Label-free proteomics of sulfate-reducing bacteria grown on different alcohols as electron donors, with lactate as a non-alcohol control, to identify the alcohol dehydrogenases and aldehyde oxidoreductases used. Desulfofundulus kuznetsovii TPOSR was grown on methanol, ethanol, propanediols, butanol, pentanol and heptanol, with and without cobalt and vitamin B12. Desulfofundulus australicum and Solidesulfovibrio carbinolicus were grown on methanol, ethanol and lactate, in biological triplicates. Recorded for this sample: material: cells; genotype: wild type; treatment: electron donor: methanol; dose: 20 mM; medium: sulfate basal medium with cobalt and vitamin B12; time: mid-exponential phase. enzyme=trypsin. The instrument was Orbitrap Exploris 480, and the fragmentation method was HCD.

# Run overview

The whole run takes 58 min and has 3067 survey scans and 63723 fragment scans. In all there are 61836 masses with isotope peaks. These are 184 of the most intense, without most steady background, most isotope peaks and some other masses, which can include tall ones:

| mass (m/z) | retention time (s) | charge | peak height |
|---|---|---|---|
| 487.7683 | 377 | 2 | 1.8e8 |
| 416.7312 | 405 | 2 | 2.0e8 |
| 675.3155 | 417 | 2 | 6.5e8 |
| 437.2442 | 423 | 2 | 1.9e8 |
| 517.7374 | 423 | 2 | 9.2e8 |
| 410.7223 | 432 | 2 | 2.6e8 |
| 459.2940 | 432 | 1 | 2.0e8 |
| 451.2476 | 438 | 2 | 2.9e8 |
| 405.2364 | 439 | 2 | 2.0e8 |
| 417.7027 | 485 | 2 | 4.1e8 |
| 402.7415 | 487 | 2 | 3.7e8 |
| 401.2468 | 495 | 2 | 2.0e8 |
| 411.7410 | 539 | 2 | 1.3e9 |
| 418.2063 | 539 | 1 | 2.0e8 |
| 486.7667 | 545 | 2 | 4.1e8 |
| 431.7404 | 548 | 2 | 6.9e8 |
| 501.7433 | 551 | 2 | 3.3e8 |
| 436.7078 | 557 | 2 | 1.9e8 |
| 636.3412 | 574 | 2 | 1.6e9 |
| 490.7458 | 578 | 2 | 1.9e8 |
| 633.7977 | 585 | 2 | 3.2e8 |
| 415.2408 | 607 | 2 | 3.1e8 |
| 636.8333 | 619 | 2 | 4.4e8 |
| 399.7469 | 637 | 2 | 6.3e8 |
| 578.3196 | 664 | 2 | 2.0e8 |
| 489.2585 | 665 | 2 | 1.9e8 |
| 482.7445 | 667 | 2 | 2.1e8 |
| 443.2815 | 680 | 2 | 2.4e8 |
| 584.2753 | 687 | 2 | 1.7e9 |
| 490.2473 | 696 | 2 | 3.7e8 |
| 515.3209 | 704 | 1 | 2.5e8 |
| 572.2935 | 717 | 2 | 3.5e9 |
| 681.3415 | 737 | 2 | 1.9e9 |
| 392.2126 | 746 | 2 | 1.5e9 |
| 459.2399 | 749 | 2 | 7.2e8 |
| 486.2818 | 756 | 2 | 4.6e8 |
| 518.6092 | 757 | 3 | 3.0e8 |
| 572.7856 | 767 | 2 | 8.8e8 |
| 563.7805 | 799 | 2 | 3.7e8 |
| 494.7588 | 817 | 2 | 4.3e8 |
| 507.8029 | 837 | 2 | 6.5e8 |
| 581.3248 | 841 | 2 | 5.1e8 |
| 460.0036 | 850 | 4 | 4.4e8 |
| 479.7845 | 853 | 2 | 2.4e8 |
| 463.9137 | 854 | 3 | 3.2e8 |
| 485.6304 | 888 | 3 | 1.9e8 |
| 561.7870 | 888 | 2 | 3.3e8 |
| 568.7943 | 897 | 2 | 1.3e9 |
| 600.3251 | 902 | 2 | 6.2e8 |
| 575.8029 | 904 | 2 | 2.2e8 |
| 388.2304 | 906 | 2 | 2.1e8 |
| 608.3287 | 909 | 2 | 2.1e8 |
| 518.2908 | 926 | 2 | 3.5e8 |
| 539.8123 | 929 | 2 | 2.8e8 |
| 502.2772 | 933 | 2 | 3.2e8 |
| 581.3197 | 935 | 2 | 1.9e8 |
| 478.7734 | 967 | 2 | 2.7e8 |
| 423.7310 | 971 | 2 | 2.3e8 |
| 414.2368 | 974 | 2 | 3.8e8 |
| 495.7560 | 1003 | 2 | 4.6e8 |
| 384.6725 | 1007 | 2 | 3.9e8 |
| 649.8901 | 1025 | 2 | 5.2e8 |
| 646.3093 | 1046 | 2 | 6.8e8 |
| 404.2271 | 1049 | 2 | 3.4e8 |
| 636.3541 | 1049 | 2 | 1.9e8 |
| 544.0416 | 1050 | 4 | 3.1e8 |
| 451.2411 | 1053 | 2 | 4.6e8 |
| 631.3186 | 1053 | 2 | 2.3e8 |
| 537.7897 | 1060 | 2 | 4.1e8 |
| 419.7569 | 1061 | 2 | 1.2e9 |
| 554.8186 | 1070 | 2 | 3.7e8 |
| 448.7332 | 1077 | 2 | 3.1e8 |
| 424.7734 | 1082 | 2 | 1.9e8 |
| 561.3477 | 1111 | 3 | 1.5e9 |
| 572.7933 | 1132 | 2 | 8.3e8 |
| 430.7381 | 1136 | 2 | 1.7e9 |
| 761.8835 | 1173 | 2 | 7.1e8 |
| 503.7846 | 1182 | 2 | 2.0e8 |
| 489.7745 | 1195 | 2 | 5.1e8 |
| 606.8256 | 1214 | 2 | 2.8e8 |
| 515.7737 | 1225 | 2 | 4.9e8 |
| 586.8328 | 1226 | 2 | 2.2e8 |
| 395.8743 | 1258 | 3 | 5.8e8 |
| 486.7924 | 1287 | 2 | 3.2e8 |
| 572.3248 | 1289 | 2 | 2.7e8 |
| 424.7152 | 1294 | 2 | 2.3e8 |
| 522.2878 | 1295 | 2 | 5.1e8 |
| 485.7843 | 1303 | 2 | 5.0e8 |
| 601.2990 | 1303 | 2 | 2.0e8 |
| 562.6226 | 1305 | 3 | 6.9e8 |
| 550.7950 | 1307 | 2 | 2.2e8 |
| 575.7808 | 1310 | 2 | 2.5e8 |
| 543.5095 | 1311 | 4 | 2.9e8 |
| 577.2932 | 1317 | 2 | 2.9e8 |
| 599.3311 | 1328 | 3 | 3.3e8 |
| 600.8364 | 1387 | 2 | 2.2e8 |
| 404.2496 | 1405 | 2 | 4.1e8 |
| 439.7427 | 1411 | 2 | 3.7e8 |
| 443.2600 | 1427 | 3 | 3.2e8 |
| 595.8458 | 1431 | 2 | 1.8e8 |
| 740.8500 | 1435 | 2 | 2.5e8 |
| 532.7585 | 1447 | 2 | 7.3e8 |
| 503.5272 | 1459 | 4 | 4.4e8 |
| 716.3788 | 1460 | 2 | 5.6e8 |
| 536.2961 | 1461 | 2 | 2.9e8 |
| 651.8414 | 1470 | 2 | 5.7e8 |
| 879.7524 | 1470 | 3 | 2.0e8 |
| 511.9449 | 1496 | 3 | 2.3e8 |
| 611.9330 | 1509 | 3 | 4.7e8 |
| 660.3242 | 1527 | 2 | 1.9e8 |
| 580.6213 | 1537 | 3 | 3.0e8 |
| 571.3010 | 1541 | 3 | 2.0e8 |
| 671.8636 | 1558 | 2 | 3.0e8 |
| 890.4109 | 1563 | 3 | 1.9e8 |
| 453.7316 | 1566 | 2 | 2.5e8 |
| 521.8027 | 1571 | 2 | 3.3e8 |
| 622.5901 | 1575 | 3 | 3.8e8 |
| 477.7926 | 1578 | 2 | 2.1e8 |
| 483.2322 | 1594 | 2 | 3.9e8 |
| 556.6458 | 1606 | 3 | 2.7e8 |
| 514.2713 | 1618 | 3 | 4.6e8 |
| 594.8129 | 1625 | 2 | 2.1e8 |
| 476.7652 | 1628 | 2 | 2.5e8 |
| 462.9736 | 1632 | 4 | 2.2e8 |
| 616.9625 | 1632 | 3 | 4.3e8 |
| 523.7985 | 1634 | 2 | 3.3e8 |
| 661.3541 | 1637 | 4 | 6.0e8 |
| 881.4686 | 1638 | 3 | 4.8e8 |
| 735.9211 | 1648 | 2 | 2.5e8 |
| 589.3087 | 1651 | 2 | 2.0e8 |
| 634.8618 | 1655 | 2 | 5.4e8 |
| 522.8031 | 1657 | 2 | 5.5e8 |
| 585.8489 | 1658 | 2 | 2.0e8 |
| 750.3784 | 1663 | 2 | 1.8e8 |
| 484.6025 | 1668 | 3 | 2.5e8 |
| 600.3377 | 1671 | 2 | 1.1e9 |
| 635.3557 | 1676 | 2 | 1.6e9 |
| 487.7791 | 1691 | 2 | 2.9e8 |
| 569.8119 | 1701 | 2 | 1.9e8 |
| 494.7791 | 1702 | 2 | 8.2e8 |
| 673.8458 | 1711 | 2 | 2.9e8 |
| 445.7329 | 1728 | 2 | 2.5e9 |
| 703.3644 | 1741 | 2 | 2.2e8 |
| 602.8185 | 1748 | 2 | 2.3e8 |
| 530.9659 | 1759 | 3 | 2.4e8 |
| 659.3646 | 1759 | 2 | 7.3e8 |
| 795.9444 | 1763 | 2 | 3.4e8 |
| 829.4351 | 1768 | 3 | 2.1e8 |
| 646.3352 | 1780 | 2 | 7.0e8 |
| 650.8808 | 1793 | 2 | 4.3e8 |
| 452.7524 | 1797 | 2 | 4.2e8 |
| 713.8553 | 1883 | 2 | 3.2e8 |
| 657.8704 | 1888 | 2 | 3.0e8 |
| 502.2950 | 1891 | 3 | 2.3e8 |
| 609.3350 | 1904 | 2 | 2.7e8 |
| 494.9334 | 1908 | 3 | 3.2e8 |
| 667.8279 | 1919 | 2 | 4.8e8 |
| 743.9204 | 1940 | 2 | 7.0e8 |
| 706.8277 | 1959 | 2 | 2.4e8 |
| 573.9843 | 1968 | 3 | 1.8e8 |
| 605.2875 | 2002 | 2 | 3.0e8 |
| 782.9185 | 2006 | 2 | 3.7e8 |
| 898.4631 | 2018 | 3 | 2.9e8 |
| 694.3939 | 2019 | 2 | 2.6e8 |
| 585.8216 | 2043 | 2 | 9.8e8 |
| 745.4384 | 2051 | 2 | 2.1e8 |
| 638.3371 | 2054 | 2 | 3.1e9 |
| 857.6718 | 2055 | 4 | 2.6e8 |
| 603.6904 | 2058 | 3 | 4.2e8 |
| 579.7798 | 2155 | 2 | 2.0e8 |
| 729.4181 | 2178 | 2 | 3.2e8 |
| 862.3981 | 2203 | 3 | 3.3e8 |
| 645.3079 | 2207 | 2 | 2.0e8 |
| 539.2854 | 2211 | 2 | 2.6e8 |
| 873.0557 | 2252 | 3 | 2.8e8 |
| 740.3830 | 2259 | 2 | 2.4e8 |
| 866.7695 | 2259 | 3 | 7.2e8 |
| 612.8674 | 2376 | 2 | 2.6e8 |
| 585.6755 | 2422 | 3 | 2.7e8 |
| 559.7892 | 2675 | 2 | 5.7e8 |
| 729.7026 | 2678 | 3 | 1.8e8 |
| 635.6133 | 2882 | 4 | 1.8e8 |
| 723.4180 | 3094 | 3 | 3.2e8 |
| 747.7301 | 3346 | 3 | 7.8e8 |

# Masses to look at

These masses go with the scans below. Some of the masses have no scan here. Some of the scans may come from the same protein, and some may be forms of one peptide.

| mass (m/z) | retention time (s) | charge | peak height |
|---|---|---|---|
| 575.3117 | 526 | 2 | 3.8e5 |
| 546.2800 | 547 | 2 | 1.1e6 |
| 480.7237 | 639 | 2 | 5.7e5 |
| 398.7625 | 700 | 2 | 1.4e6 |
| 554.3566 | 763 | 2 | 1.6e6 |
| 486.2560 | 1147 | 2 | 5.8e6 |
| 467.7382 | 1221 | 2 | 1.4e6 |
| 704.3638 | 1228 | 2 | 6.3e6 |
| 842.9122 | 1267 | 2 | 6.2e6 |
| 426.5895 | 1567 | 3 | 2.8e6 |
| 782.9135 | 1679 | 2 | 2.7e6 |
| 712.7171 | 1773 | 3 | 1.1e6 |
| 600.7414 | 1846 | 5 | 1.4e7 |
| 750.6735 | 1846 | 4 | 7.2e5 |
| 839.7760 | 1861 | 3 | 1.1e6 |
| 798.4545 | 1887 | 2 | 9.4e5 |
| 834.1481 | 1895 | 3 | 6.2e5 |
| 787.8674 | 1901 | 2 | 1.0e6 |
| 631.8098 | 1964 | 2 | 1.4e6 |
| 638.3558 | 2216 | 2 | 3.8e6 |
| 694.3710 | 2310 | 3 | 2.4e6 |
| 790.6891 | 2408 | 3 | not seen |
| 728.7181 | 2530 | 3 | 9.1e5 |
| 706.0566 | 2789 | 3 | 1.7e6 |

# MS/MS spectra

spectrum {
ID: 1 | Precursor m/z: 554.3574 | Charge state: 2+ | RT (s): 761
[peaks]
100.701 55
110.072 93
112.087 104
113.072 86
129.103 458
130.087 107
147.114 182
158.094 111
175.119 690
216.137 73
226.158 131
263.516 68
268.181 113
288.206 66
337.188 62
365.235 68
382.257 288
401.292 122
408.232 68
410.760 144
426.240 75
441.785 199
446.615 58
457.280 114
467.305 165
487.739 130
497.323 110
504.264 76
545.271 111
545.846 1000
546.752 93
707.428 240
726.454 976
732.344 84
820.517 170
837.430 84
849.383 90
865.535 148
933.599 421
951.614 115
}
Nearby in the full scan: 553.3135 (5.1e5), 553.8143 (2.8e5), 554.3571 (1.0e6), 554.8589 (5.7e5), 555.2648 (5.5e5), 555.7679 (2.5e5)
What it could be:
1. PKRPVEILR, probability 98%
What each peak is: 175.119 (y1), 288.206 (y2), 401.292 (y3), 726.454 (y6), 441.785 (y7^2), 226.158 (b2), 382.257 (b3), 707.428 (b6), 820.517 (b7), 410.760 (b7^2), 933.599 (b8), 467.305 (b8^2), 158.094 (y1-NH3), 865.535 (y7-NH3), 497.323 (y8-NH3^2), 365.235 (b3-NH3), 545.846 (p-NH3^2), 112.087 (imm. R-NH3)

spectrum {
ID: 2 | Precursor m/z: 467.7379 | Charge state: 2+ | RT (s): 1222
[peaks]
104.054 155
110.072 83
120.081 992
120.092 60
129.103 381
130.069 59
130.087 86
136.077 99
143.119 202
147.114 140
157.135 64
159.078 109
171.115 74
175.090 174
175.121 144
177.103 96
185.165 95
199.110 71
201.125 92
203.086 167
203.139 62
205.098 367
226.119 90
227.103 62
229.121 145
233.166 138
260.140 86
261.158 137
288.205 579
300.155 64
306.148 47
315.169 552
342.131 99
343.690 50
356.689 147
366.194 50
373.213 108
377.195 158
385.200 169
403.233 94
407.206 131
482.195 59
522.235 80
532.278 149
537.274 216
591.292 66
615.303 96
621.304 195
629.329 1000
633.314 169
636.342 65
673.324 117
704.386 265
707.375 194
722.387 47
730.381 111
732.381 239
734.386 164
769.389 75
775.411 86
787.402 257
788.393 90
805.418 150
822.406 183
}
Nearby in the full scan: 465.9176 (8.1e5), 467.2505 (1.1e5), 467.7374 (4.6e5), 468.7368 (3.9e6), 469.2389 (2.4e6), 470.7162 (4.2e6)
What it could be:
1. FGTPEDLR, probability 99%
What each peak is: 175.121 (y1), 288.205 (y2), 403.233 (y3), 532.278 (y4), 629.329 (y5), 315.169 (y5^2), 730.381 (y6), 787.402 (y7), 205.098 (b2), 306.148 (b3), 356.689 (y6-H2O^2), 769.389 (y7-H2O), 385.200 (y7-H2O^2), 177.103 (a2), 159.078 (int GT), 171.115 (int TP-CO), 199.110 (int TP), 201.125 (int DL-CO), 227.103 (int PE), 229.121 (int DL), 342.131 (int PED), 120.081 (imm. F)

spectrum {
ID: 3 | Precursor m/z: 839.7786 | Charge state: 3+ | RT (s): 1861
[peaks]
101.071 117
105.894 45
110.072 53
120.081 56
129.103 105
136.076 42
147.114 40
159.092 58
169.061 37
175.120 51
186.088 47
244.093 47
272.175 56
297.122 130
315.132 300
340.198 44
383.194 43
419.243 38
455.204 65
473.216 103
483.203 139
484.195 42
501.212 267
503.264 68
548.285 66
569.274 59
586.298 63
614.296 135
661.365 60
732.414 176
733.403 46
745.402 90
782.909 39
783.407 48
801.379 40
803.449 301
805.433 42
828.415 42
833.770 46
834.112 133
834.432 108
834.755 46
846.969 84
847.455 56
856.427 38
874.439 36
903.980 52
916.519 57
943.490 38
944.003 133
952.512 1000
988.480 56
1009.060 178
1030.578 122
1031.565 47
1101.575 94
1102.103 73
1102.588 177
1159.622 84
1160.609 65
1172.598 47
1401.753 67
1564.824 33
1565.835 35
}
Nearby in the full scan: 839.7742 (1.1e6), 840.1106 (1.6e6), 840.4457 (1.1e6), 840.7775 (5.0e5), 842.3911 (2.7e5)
What it could be:
1. EGQWIPNKYGGKENIAAIEMLR, probability 99%
What each peak is: 175.120 (y1), 419.243 (y3), 548.285 (y4), 661.365 (y5), 732.414 (y6), 803.449 (y7), 916.519 (y8), 1030.578 (y9), 1159.622 (y10), 1401.753 (y13), 1564.824 (y14), 782.909 (y14^2), 846.969 (y15^2), 903.980 (y16^2), 952.512 (y17^2), 1009.060 (y18^2), 1102.103 (y19^2), 315.132 (b3), 501.212 (b4), 614.296 (b5), 801.379 (b14^2), 943.490 (y17-H2O^2), 944.003 (y17-NH3^2), 169.061 (b2-H2O), 297.122 (b3-H2O), 483.203 (b4-H2O), 484.195 (b4-NH3), 473.216 (a4), 586.298 (a5), 833.770 (p-H2O^3), 834.112 (p-NH3^3), 186.088 (int GQ), 244.093 (int EN), 340.198 (int PNK), 503.264 (int PNKY), 101.071 (imm. Q), 136.076 (imm. Y), 159.092 (imm. W), 783.407 (y14^2+i), 1565.835 (y14+i)

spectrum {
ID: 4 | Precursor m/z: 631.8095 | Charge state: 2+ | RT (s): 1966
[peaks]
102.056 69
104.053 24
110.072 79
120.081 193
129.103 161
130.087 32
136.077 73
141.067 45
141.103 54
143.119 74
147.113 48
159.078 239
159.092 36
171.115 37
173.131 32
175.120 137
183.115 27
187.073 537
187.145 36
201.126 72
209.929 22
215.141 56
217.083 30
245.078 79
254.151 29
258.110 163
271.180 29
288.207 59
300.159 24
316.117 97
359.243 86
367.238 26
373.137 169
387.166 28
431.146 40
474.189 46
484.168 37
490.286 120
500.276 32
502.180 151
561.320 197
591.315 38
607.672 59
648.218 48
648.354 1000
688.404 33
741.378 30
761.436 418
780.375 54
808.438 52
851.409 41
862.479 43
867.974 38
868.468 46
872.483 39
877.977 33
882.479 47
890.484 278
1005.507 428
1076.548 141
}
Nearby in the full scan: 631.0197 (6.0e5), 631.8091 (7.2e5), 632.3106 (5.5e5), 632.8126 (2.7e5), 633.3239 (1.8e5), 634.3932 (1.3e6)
What it could be:
1. DAADEISAMALR, probability 99%
What each peak is: 175.120 (y1), 288.207 (y2), 359.243 (y3), 490.286 (y4), 561.320 (y5), 648.354 (y6), 761.436 (y7), 890.484 (y8), 1005.507 (y9), 1076.548 (y10), 187.073 (b2), 258.110 (b3), 373.137 (b4), 502.180 (b5), 271.180 (y2-NH3), 484.168 (b5-H2O), 159.078 (a2), 474.189 (a5), 173.131 (int IS-CO), 183.115 (int IS-H2O), 201.126 (int IS), 217.083 (int DE-CO), 245.078 (int DE), 316.117 (int ADE), 102.056 (imm. E), 104.053 (imm. M)

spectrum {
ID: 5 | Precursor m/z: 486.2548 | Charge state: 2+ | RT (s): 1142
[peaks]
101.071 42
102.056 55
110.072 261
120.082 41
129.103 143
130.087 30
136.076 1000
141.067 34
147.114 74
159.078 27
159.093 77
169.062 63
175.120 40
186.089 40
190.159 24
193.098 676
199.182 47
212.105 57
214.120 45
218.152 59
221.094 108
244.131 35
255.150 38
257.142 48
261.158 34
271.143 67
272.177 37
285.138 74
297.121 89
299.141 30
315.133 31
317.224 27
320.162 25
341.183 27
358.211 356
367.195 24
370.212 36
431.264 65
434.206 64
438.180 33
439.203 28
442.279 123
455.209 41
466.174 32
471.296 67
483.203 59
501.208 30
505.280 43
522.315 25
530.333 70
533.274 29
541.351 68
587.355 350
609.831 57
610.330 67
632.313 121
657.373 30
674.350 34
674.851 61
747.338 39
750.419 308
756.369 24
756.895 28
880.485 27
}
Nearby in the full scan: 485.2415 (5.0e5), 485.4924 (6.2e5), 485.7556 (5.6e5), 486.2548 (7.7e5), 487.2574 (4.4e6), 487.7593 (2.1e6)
What it could be:
1. EGQWIPNK, probability 99%
What each peak is: 147.114 (y1), 261.158 (y2), 358.211 (y3), 471.296 (y4), 657.373 (y5), 315.133 (b3), 501.208 (b4), 129.103 (y1-H2O), 130.087 (y1-NH3), 244.131 (y2-NH3), 341.183 (y3-NH3), 169.062 (b2-H2O), 297.121 (b3-H2O), 483.203 (b4-H2O), 102.056 (a1), 159.078 (a2), 101.071 (imm. Q), 159.093 (imm. W)

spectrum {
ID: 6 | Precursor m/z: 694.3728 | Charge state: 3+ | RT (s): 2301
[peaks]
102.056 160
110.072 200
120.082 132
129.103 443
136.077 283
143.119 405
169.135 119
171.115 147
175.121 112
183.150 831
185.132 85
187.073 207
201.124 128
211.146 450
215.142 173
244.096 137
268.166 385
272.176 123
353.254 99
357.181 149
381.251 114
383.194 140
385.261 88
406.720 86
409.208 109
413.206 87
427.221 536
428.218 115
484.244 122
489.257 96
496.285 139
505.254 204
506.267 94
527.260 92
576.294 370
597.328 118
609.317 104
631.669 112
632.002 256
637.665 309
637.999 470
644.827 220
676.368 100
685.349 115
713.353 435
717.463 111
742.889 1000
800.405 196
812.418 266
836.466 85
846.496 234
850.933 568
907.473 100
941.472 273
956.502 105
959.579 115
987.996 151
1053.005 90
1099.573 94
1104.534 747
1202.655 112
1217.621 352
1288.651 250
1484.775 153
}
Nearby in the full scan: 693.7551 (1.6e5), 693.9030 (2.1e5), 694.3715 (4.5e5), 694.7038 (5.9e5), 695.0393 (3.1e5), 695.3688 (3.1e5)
What it could be:
1. GLPLTDPVAIYEVHAGSWR, probability 99%
What each peak is: 175.121 (y1), 505.254 (y4), 576.294 (y5), 713.353 (y6), 357.181 (y6^2), 812.418 (y7), 406.720 (y7^2), 941.472 (y8), 1104.534 (y9), 1217.621 (y10), 609.317 (y10^2), 1288.651 (y11), 644.827 (y11^2), 1484.775 (y13), 742.889 (y13^2), 800.405 (y14^2), 850.933 (y15^2), 907.473 (y16^2), 637.665 (y17^3), 171.115 (b2), 268.166 (b3), 381.251 (b4), 597.328 (b6), 685.349 (y12-H2O^2), 676.368 (b7-H2O), 959.579 (b10-H2O), 143.119 (a2), 183.150 (int LP-CO), 185.132 (int AI), 211.146 (int LP), 215.142 (int LT), 383.194 (int DPVA), 413.206 (int TDPV), 427.221 (int PLTD), 102.056 (imm. E), 110.072 (imm. H), 136.077 (imm. Y), 637.999 (y17^3+i)

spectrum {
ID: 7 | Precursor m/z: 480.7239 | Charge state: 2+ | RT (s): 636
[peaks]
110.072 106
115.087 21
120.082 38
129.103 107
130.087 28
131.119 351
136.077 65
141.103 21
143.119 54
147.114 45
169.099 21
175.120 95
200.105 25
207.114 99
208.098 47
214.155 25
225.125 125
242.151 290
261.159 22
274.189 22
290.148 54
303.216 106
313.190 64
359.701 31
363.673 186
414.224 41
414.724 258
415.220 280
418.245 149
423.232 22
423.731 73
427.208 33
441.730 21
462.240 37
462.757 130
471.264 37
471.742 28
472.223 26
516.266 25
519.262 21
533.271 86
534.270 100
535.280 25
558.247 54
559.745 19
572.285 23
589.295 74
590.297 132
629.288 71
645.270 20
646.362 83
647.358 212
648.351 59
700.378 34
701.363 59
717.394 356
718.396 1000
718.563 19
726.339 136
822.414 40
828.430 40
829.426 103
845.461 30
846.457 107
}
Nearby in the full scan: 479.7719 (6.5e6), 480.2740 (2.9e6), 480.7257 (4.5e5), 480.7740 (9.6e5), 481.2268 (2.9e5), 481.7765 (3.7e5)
What it could be:
1. AYPAMHDR, probability 90%
What each peak is: 175.120 (y1), 290.148 (y2), 427.208 (y3), 558.247 (y4), 629.288 (y5), 726.339 (y6), 363.673 (y6^2), 207.114 (a2), 110.072 (imm. H), 136.077 (imm. Y)
Probably co-isolated: LQALDDRK/2 at m/z 479.77, with 147.114 (y1), 242.151 (b2), 303.216 (y2), 313.190 (b3), 418.245 (y3), 533.271 (y4), 717.394 (y6)

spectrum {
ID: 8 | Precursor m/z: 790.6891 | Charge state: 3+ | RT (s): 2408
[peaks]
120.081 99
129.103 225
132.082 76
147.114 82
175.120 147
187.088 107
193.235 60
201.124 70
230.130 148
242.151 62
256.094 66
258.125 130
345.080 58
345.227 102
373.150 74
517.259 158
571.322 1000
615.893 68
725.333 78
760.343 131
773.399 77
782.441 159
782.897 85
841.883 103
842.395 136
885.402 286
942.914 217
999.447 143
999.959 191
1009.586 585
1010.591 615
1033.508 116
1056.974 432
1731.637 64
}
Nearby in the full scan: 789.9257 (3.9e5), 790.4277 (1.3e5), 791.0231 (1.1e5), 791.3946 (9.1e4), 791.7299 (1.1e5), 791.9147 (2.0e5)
What it could be:
1. AWDLDSYAWNDGAWMEQRR, probability 90%
What each peak is: 175.120 (y1), 1033.508 (y8), 517.259 (y8^2), 760.343 (y12^2), 841.883 (y13^2), 885.402 (y14^2), 942.914 (y15^2), 999.447 (y16^2), 1056.974 (y17^2), 258.125 (b2), 373.150 (b3), 230.130 (a2)

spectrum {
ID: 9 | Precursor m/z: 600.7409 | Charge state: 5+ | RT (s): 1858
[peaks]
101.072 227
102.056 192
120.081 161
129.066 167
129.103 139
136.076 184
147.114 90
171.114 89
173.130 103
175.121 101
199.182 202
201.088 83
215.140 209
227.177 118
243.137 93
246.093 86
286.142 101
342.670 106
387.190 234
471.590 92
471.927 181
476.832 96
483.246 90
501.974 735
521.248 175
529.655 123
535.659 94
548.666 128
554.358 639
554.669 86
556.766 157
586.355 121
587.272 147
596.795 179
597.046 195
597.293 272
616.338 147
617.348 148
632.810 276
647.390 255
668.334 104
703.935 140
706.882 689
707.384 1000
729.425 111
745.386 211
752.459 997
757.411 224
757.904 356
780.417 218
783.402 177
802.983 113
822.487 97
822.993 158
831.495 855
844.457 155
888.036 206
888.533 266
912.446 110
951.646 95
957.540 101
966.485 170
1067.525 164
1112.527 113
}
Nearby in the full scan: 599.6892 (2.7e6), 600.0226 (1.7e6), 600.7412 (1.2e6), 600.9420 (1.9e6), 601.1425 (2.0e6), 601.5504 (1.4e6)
What it could be:
1. GAAGDKSPVEEALIGTPIADPKRPVEILR, probability 99%
What each peak is: 175.121 (y1), 554.358 (y9^2), 647.390 (y11^2), 703.935 (y12^2), 752.459 (y13^2), 501.974 (y13^3), 802.983 (y14^2), 535.659 (y14^3), 831.495 (y15^2), 554.669 (y15^3), 888.036 (y16^2), 129.066 (b2), 342.670 (b8^2), 783.402 (b9), 912.446 (b10), 521.248 (b11^2), 1112.527 (b12), 556.766 (b12^2), 822.487 (y15-H2O^2), 822.993 (y15-NH3^2), 101.072 (a2), 171.114 (int IG), 199.182 (int LI-CO), 201.088 (int EA), 215.140 (int EI-CO), 227.177 (int LI), 243.137 (int EI), 102.056 (imm. E), 888.533 (y16^2+i)

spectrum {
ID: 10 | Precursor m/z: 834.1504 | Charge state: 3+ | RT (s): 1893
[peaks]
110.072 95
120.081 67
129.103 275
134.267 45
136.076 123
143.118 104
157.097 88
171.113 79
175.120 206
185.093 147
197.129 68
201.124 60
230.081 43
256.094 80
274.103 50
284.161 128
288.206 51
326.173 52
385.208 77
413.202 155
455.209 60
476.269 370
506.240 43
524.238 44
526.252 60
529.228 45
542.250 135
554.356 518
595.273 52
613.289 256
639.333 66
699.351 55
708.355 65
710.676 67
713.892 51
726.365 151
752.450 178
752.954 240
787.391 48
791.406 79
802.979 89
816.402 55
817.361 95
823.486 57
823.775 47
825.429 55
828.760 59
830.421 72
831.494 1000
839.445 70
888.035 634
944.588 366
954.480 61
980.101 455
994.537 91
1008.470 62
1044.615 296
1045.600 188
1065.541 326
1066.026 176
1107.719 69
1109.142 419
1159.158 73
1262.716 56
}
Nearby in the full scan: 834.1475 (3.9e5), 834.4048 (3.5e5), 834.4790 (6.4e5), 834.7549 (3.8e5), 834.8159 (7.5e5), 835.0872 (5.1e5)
Relative to scan 9, the neutral mass is about 499.24 Da lighter. The peaks in common include that scan's y1, y9^2, y13^2, y14^2, y15^2 and y16^2. Shifted by that mass: scan 9's b9 to 284.161 (b3 here), b10 to 413.202 (b4 here), b12 to 613.289 (b6 here).
What it could be:
1. SPVEEALIGTPIADPKRPVEILR, probability 99%
What each peak is: 175.120 (y1), 288.206 (y2), 1107.719 (y9), 554.356 (y9^2), 752.450 (y13^2), 802.979 (y14^2), 831.494 (y15^2), 888.035 (y16^2), 944.588 (y17^2), 980.101 (y18^2), 1044.615 (y19^2), 1109.142 (y20^2), 185.093 (b2), 284.161 (b3), 413.202 (b4), 542.250 (b5), 613.289 (b6), 726.365 (b7), 839.445 (b8), 524.238 (b5-H2O), 595.273 (b6-H2O), 708.355 (b7-H2O), 157.097 (a2), 385.208 (a4), 143.118 (int IG-CO), 171.113 (int IG), 197.129 (int PV), 326.173 (int PVE), 526.252 (int PVEEA), 752.954 (y13^2+i)

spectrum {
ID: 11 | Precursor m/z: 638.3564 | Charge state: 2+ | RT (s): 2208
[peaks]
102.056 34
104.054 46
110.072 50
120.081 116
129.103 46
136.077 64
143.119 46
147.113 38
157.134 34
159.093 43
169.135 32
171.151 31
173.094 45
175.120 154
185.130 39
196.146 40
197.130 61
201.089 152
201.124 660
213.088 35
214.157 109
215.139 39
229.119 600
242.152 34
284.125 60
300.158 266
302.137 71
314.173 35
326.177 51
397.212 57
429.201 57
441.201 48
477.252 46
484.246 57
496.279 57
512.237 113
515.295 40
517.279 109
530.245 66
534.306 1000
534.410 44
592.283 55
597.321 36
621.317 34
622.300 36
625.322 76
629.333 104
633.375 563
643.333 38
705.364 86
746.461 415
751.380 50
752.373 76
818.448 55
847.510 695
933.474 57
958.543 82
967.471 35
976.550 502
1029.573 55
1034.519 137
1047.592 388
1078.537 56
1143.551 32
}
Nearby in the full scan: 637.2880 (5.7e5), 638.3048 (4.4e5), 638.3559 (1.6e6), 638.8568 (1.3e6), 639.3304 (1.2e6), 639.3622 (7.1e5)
What it could be:
1. DLAETLVPYVR, probability 99%
What each peak is: 175.120 (y1), 534.306 (y4), 633.375 (y5), 746.461 (y6), 847.510 (y7), 976.550 (y8), 1047.592 (y9), 229.119 (b2), 300.158 (b3), 429.201 (b4), 530.245 (b5), 643.333 (b6), 517.279 (y4-NH3), 958.543 (y8-H2O), 1029.573 (y9-H2O), 515.295 (y9-H2O^2), 512.237 (b5-H2O), 625.322 (b6-H2O), 201.124 (a2), 157.134 (int LA-CO), 169.135 (int VP-CO), 173.094 (int AE-CO), 185.130 (int LA), 197.130 (int VP), 201.089 (int AE), 215.139 (int TL), 284.125 (int AET-H2O), 302.137 (int AET), 314.173 (int LAE), 102.056 (imm. E), 136.077 (imm. Y)
Probably co-isolated: QITDLLDAAGMK/2 at m/z 638.34, with 147.113 (y1), 242.152 (b2), 477.252 (y5), 592.283 (y6), 705.364 (y7), 818.448 (y8), 933.474 (y9), 1034.519 (y10)

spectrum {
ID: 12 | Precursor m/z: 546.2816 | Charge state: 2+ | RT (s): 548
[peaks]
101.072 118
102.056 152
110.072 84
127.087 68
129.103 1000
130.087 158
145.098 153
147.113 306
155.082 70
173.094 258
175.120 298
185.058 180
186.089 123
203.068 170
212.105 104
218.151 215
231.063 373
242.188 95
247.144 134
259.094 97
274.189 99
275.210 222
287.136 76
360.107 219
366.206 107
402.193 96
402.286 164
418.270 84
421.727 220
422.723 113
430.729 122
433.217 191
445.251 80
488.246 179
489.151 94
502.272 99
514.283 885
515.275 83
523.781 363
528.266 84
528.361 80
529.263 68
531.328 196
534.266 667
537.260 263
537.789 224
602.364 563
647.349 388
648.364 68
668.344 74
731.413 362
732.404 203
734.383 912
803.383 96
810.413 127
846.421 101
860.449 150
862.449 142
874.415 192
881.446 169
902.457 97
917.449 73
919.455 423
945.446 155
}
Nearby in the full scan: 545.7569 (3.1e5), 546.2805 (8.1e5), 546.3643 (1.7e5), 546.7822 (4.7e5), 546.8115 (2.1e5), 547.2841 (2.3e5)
What it could be:
1. ATGQSLTSGNR, probability 99%
What each peak is: 175.120 (y1), 433.217 (y4), 534.266 (y5), 647.349 (y6), 734.383 (y7), 862.449 (y8), 919.455 (y9), 173.094 (b2), 803.383 (b9), 917.449 (b10), 422.723 (y8-H2O^2), 155.082 (b2-H2O), 212.105 (b3-H2O), 145.098 (a2), 537.260 (p-H2O^2), 287.136 (int TGQ), 101.072 (imm. Q)

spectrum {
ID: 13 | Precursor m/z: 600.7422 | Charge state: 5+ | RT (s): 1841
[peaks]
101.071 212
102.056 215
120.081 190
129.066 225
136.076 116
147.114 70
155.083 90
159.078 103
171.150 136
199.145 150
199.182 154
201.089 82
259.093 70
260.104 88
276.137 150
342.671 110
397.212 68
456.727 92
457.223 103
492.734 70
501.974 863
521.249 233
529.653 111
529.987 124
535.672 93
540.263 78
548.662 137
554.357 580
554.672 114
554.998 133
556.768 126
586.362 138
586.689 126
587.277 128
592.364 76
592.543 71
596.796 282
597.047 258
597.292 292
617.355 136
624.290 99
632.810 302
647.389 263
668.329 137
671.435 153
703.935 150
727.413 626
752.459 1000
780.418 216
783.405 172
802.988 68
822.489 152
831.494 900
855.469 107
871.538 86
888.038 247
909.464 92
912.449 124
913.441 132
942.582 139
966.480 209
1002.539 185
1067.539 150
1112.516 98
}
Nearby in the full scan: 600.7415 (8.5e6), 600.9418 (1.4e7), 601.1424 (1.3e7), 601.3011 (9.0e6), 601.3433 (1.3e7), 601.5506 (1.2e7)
The same precursor as scan 9 and at about the same time. The peaks in common include that scan's y9^2, y11^2, y12^2, y13^2, y13^3, y14^2, y15^2 and y16^2.
What it could be:
1. GAAGDKSPVEEALIGTPIADPKRPVEILR, probability 99%
What each peak is: 554.357 (y9^2), 647.389 (y11^2), 703.935 (y12^2), 752.459 (y13^2), 501.974 (y13^3), 802.988 (y14^2), 831.494 (y15^2), 888.038 (y16^2), 592.364 (y16^3), 129.066 (b2), 587.277 (b7), 342.671 (b8^2), 783.405 (b9), 912.449 (b10), 456.727 (b10^2), 521.249 (b11^2), 556.768 (b12^2), 822.489 (y15-H2O^2), 101.071 (a2), 159.078 (int GT), 201.089 (int EA), 259.093 (int EE), 397.212 (int PIAD), 102.056 (imm. E)
Probably co-isolated: VRDGKDGFGFNAATGEYEDLIK/4 at m/z 601.30, with 147.114 (y1), 617.355 (y5), 780.418 (y6), 909.464 (y7), 966.480 (y8), 1067.539 (y9)

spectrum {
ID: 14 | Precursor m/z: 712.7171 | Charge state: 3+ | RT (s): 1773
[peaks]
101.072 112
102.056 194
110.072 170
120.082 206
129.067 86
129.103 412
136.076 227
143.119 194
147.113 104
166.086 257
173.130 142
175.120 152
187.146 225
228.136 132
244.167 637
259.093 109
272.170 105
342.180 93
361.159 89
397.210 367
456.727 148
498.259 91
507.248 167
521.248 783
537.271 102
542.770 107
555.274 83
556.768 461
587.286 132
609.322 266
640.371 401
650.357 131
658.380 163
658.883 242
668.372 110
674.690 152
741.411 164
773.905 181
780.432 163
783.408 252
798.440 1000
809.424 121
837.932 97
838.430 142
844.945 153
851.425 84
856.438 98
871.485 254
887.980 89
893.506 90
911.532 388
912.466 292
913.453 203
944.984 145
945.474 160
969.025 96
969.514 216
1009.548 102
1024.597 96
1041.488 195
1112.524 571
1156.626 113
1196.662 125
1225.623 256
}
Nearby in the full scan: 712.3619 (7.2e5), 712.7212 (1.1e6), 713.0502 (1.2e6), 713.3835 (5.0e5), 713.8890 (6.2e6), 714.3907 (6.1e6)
Relative to scan 9, the neutral mass is about 863.54 Da lighter. Shared peaks include that scan's b2, b9, b11^2, b12 and b12^2.
What it could be:
1. GAAGDKSPVEEALIGTPIADPK, probability 99%
What each peak is: 147.113 (y1), 244.167 (y2), 640.371 (y6), 741.411 (y7), 798.440 (y8), 911.532 (y9), 1024.597 (y10), 969.025 (y19^2), 129.067 (b2), 587.286 (b7), 783.408 (b9), 456.727 (b10^2), 1041.488 (b11), 521.248 (b11^2), 1112.524 (b12), 556.768 (b12^2), 1225.623 (b13), 129.103 (y1-H2O), 780.432 (y8-H2O), 893.506 (y9-H2O), 668.372 (y13-H2O^2), 844.945 (b18-H2O^2), 101.072 (a2), 259.093 (int EE), 397.210 (int PIAD), 102.056 (imm. E)

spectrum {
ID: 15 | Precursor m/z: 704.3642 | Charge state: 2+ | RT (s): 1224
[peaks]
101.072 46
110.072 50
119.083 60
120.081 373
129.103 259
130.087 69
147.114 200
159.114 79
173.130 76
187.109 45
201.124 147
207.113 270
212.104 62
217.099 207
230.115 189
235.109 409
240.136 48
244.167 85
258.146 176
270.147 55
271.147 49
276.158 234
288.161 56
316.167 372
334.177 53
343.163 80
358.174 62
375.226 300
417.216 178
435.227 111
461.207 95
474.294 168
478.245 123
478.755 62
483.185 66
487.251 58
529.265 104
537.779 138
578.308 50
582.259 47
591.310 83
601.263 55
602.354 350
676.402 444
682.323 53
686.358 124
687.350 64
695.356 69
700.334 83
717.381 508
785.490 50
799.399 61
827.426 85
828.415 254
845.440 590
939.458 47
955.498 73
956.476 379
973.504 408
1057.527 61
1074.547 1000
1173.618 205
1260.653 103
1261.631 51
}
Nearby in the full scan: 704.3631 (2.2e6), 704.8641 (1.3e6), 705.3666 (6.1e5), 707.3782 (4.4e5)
What it could be:
1. FSVTQQDGAVVEK, probability 99%
What each peak is: 147.114 (y1), 276.158 (y2), 375.226 (y3), 474.294 (y4), 602.354 (y6), 717.381 (y7), 845.440 (y8), 973.504 (y9), 487.251 (y9^2), 1074.547 (y10), 537.779 (y10^2), 1173.618 (y11), 1260.653 (y12), 235.109 (b2), 334.177 (b3), 435.227 (b4), 129.103 (y1-H2O), 130.087 (y1-NH3), 258.146 (y2-H2O), 827.426 (y8-H2O), 828.415 (y8-NH3), 955.498 (y9-H2O), 956.476 (y9-NH3), 478.245 (y9-H2O^2), 1057.527 (y10-NH3), 529.265 (y10-NH3^2), 578.308 (y11-H2O^2), 217.099 (b2-H2O), 316.167 (b3-H2O), 417.216 (b4-H2O), 207.113 (a2), 695.356 (p-H2O^2), 159.114 (int SV-CO), 173.130 (int VT-CO), 187.109 (int SV), 201.124 (int VT), 212.104 (int TQ-H2O), 230.115 (int TQ), 343.163 (int DGAV), 358.174 (int TQQ), 101.072 (imm. Q), 120.081 (imm. F)

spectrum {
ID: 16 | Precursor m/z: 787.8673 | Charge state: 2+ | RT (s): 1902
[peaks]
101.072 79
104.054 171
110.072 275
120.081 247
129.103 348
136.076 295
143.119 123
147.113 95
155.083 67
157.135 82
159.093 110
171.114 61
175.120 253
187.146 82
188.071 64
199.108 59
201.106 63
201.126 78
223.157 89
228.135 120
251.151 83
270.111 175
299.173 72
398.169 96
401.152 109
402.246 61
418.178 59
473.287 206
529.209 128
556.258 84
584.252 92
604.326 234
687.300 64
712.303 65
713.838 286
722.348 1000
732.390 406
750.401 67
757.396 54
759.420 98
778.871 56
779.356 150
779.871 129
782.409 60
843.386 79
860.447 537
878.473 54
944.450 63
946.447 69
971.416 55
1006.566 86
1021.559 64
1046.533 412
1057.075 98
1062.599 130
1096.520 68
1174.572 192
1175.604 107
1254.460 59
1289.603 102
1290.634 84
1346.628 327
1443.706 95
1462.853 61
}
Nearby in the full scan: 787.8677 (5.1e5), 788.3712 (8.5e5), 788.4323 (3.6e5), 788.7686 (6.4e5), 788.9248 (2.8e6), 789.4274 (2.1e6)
What it could be:
1. MPGDQWQQMANLR, probability 99%
What each peak is: 175.120 (y1), 402.246 (y3), 473.287 (y4), 604.326 (y5), 732.390 (y6), 860.447 (y7), 1046.533 (y8), 1174.572 (y9), 1289.603 (y10), 1346.628 (y11), 1443.706 (y12), 722.348 (y12^2), 401.152 (b4), 529.209 (b5), 971.416 (b8), 713.838 (y12-NH3^2), 201.106 (a2), 778.871 (p-H2O^2), 779.356 (p-NH3^2), 155.083 (int PG), 228.135 (int NL), 270.111 (int PGD), 299.173 (int ANL), 398.169 (int PGDQ), 584.252 (int PGDQW), 101.072 (imm. Q), 104.054 (imm. M), 159.093 (imm. W)

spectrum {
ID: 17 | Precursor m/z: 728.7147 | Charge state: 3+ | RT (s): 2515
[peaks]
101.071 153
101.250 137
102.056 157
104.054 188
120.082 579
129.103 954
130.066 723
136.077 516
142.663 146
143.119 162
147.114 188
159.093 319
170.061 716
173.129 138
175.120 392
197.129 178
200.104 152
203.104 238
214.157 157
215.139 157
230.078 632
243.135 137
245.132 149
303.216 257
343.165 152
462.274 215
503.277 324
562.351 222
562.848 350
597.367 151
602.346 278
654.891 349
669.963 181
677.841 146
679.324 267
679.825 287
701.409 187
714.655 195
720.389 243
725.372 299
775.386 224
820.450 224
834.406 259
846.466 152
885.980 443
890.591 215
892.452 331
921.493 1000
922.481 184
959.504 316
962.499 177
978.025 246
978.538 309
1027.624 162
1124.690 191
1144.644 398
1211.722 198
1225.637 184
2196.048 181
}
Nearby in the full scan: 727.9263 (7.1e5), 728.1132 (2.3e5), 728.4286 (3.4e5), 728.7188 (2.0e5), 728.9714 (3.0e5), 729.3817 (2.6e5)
What it could be:
1. DNIAMARPTAALEEVVWAAR, probability 99%
What each peak is: 175.120 (y1), 503.277 (y4), 602.346 (y5), 701.409 (y6), 959.504 (y8), 820.450 (y15^2), 885.980 (y16^2), 921.493 (y17^2), 978.025 (y18^2), 230.078 (b2), 343.165 (b3), 1225.637 (b12), 677.841 (b13^2), 102.056 (imm. E), 104.054 (imm. M), 159.093 (imm. W)

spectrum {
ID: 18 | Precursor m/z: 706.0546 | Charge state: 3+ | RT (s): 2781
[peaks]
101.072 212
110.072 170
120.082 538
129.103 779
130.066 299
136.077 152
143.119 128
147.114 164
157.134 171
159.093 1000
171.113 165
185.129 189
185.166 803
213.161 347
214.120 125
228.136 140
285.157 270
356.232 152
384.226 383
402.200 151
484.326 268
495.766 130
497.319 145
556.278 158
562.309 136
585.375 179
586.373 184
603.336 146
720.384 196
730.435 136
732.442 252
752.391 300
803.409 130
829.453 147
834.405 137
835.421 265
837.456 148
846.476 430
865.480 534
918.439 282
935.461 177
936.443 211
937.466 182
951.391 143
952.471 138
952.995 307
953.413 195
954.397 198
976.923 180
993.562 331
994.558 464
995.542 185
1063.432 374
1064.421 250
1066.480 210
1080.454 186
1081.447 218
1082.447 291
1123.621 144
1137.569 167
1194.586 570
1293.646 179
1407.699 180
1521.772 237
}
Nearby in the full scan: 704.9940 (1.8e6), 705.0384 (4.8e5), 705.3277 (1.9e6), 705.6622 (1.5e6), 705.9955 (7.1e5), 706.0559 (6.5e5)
What it could be:
1. KAPDGSPVLWAFNFTPIVR at M+1, probability 90%
What each peak is: 484.326 (y4), 585.375 (y5), 732.442 (y6), 846.476 (y7), 993.562 (y8), 556.278 (b6), 752.391 (b8), 865.480 (b9), 829.453 (y7-NH3), 120.082 (imm. F), 159.093 (imm. W), 586.373 (y5+i), 994.558 (y8+i)

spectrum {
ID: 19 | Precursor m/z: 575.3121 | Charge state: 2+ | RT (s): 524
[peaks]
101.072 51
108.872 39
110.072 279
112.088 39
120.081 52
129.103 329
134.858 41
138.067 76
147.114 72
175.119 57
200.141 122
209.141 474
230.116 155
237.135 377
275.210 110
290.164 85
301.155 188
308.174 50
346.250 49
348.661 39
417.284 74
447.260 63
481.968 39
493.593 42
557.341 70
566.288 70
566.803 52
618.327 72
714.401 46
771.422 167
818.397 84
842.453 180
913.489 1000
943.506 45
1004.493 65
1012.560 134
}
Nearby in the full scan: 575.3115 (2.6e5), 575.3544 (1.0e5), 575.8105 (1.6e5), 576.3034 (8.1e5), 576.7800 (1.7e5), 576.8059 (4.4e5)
What it could be:
1. HVAAGGGTPQVR, probability 99%
What each peak is: 175.119 (y1), 714.401 (y7), 771.422 (y8), 842.453 (y9), 913.489 (y10), 1012.560 (y11), 237.135 (b2), 308.174 (b3), 290.164 (b3-H2O), 209.141 (a2), 566.803 (p-NH3^2), 101.072 (imm. Q), 110.072 (imm. H), 112.088 (imm. R-NH3)

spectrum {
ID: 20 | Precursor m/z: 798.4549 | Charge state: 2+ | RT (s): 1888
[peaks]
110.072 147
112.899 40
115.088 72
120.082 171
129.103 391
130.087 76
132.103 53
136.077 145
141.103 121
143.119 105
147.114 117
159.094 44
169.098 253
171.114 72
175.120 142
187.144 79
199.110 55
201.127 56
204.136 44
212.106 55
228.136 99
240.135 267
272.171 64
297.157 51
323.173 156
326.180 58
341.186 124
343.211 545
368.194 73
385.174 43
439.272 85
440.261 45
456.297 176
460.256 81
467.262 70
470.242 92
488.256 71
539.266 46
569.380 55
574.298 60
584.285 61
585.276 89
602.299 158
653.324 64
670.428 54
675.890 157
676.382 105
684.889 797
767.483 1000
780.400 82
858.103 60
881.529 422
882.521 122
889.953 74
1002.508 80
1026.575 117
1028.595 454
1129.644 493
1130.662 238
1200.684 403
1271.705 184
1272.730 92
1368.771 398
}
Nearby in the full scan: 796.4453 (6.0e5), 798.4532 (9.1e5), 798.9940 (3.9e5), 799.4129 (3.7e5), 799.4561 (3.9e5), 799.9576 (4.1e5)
What it could be:
1. AGVPAATFNPTLIPAR, probability 99%
What each peak is: 175.120 (y1), 343.211 (y3), 456.297 (y4), 569.380 (y5), 670.428 (y6), 767.483 (y7), 881.529 (y8), 1028.595 (y9), 1129.644 (y10), 1200.684 (y11), 1368.771 (y13), 684.889 (y13^2), 228.136 (b3), 467.262 (b6), 439.272 (y4-NH3), 675.890 (y13-H2O^2), 676.382 (y13-NH3^2), 141.103 (int PA-CO), 169.098 (int PA), 171.114 (int PT-CO), 199.110 (int PT), 212.106 (int NP), 240.135 (int PAA), 341.186 (int PAAT), 488.256 (int PAATF), 602.299 (int PAATFN), 120.082 (imm. F)

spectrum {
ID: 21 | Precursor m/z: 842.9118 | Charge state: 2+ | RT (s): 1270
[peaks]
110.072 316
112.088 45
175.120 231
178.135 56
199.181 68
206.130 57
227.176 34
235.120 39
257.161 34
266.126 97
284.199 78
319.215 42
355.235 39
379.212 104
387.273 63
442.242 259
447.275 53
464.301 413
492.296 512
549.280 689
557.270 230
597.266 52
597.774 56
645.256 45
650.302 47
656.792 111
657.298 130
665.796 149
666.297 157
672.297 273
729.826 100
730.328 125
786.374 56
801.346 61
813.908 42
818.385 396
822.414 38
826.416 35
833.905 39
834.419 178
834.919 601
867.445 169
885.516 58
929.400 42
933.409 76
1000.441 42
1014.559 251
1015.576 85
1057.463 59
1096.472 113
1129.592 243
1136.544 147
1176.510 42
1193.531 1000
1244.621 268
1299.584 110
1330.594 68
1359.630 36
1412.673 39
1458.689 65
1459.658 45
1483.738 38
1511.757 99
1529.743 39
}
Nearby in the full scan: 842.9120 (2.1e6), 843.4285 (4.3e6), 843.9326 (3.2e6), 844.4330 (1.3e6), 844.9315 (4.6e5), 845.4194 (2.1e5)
What it could be:
1. LLGAHPYDGPDGPGYR, probability 99%
What each peak is: 175.120 (y1), 549.280 (y5), 818.385 (y8), 933.409 (y9), 1096.472 (y10), 1193.531 (y11), 597.266 (y11^2), 1330.594 (y12), 665.796 (y12^2), 729.826 (y14^2), 786.374 (y15^2), 227.176 (b2), 284.199 (b3), 355.235 (b4), 492.296 (b5), 867.445 (b8), 1136.544 (b11), 801.346 (y8-NH3), 1176.510 (y11-NH3), 656.792 (y12-H2O^2), 199.181 (a2), 464.301 (a5), 833.905 (p-H2O^2), 235.120 (int HP), 266.126 (int GAH), 379.212 (int LGAH), 645.256 (int PYDGPD), 110.072 (imm. H), 112.088 (imm. R-NH3), 657.298 (y12-H2O^2+i), 666.297 (y12^2+i), 730.328 (y14^2+i)

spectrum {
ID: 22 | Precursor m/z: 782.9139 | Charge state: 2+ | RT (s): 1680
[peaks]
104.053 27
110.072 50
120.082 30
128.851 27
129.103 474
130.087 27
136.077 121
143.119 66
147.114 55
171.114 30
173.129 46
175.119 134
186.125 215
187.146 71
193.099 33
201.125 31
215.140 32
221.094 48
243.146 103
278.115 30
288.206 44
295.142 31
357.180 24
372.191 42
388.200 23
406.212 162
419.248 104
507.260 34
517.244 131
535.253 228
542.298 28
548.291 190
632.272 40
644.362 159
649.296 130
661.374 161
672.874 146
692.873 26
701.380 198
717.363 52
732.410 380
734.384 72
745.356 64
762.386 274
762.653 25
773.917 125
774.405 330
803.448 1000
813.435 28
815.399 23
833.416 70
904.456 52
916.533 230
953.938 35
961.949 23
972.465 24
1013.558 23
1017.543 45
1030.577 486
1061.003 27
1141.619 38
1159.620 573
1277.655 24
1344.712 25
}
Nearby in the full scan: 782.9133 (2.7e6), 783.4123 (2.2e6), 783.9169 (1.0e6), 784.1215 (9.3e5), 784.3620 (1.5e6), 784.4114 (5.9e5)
Compared with scan 3, the neutral mass is about 952.50 Da lighter. Recurring here: that scan's y3, y4, y5, y6, y7, y8, y9 and y10.
What it could be:
1. YGGKENIAAIEMLR, probability 99%
What each peak is: 175.119 (y1), 288.206 (y2), 419.248 (y3), 548.291 (y4), 661.374 (y5), 732.410 (y6), 803.448 (y7), 916.533 (y8), 1030.577 (y9), 1159.620 (y10), 644.362 (y11^2), 672.874 (y12^2), 701.380 (y13^2), 221.094 (b2), 278.115 (b3), 406.212 (b4), 535.253 (b5), 649.296 (b6), 762.386 (b7), 833.416 (b8), 904.456 (b9), 1017.543 (b10), 1013.558 (y9-NH3), 1141.619 (y10-H2O), 692.873 (y13-NH3^2), 388.200 (b4-H2O), 517.244 (b5-H2O), 632.272 (b6-NH3), 745.356 (b7-NH3), 815.399 (b8-H2O), 193.099 (a2), 507.260 (a5), 734.384 (a7), 773.917 (p-H2O^2), 774.405 (p-NH3^2), 186.125 (int GK), 243.146 (int GGK), 357.180 (int ENI), 372.191 (int KEN), 104.053 (imm. M), 136.077 (imm. Y)

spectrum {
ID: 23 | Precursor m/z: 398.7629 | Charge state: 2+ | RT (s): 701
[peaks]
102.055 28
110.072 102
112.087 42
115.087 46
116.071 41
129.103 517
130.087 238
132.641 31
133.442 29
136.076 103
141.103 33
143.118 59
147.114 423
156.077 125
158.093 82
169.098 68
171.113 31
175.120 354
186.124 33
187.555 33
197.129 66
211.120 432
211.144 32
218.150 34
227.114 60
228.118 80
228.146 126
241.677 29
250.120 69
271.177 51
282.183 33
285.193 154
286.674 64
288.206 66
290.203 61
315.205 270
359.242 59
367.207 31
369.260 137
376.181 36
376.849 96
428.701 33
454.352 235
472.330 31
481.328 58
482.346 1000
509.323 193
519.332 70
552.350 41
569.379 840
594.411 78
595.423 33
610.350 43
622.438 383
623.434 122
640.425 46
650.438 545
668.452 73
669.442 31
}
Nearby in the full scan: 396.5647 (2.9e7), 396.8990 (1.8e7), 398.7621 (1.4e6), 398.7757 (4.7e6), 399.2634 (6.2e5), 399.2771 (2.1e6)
What it could be:
1. ARPLAIR, probability 85%
2. none of these, probability 15%
What each peak is: 175.120 (y1), 288.206 (y2), 359.242 (y3), 472.330 (y4), 569.379 (y5), 285.193 (y5^2), 228.146 (b2), 509.323 (b5), 158.093 (y1-NH3), 271.177 (y2-NH3), 552.350 (y5-NH3), 211.120 (b2-NH3), 481.328 (a5), 282.183 (int PLA), 112.087 (imm. R-NH3)
Probably co-isolated: RVIIPAK/2 at m/z 398.78, with 147.114 (y1), 218.150 (y2), 315.205 (y3), 369.260 (b3), 482.346 (b4), 650.438 (b6)

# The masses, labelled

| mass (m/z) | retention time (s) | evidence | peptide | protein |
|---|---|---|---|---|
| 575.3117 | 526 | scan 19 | HVAAGGGTPQVR | Peptidase C39 (A0A4P6HX61) |
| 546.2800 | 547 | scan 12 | ATGQSLTSGNR | cls |
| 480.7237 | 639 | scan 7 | AYPAMHDR | glgB |
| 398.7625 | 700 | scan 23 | ARPLAIR | cls |
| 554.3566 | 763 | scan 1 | PKRPVEILR | Periplasmic [NiFe] hydrogenase large subunit (A0A4V0YR16) |
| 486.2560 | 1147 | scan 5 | EGQWIPNK | glgB |
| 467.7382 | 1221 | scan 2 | FGTPEDLR | glgB |
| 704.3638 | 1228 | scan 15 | FSVTQQDGAVVEK | glgB |
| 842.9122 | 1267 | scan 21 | LLGAHPYDGPDGPGYR | glgB |
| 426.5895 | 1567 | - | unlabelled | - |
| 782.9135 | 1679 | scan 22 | YGGKENIAAIEMLR | glgB |
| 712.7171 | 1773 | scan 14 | GAAGDKSPVEEALIGTPIADPK | Periplasmic [NiFe] hydrogenase large subunit (A0A4V0YR16) |
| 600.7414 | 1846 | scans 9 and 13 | GAAGDKSPVEEALIGTPIADPKRPVEILR | Periplasmic [NiFe] hydrogenase large subunit (A0A4V0YR16) |
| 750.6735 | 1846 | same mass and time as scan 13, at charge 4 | GAAGDKSPVEEALIGTPIADPKRPVEILR | Periplasmic [NiFe] hydrogenase large subunit (A0A4V0YR16) |
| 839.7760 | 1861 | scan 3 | EGQWIPNKYGGKENIAAIEMLR | glgB |
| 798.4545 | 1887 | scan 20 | AGVPAATFNPTLIPAR | cls |
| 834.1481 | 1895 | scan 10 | SPVEEALIGTPIADPKRPVEILR | Periplasmic [NiFe] hydrogenase large subunit (A0A4V0YR16) |
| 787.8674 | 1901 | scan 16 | MPGDQWQQMANLR | glgB |
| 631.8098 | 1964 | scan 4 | DAADEISAMALR | cls |
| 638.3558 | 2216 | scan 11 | DLAETLVPYVR | glgB |
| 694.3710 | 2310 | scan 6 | GLPLTDPVAIYEVHAGSWR | glgB |
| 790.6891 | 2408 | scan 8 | AWDLDSYAWNDGAWMEQRR | glgB |
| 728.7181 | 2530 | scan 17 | DNIAMARPTAALEEVVWAAR | Peptidase C39 (A0A4P6HX61) |
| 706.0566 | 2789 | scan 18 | KAPDGSPVLWAFNFTPIVR at M+1 | glgB |

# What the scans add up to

- Scans 1, 9, 10, 13 and 14: 4 peptides of Periplasmic [NiFe] hydrogenase large subunit (C3Y92_13770, A0A4V0YR16, Solidesulfovibrio carbinolicus). These scans cover residues 507-535 of its 564 residues.
- Scans 2, 3, 5, 6, 7, 8, 11, 15, 16, 18, 21 and 22: 12 peptides of 1,4-alpha-glucan branching enzyme GlgB (glgB, A0A4V0YQW5, Solidesulfovibrio carbinolicus). These scans cover residues 36-51, 102-114, 132-150, 153-171, 185-195, 230-237, 337-358, 457-469, 528-535 and 560-578 of its 643 residues.
- Scans 4, 12, 20 and 23: 4 peptides of Cardiolipin synthase (cls, A0A4P6HK15, Solidesulfovibrio carbinolicus). These scans cover residues 103-113, 191-206 and 445-463 of its 476 residues.
- Scans 17 and 19: 2 peptides of Peptidase C39 (C3Y92_00665, A0A4P6HX61, Solidesulfovibrio carbinolicus). These scans cover residues 692-711 and 838-849 of its 849 residues.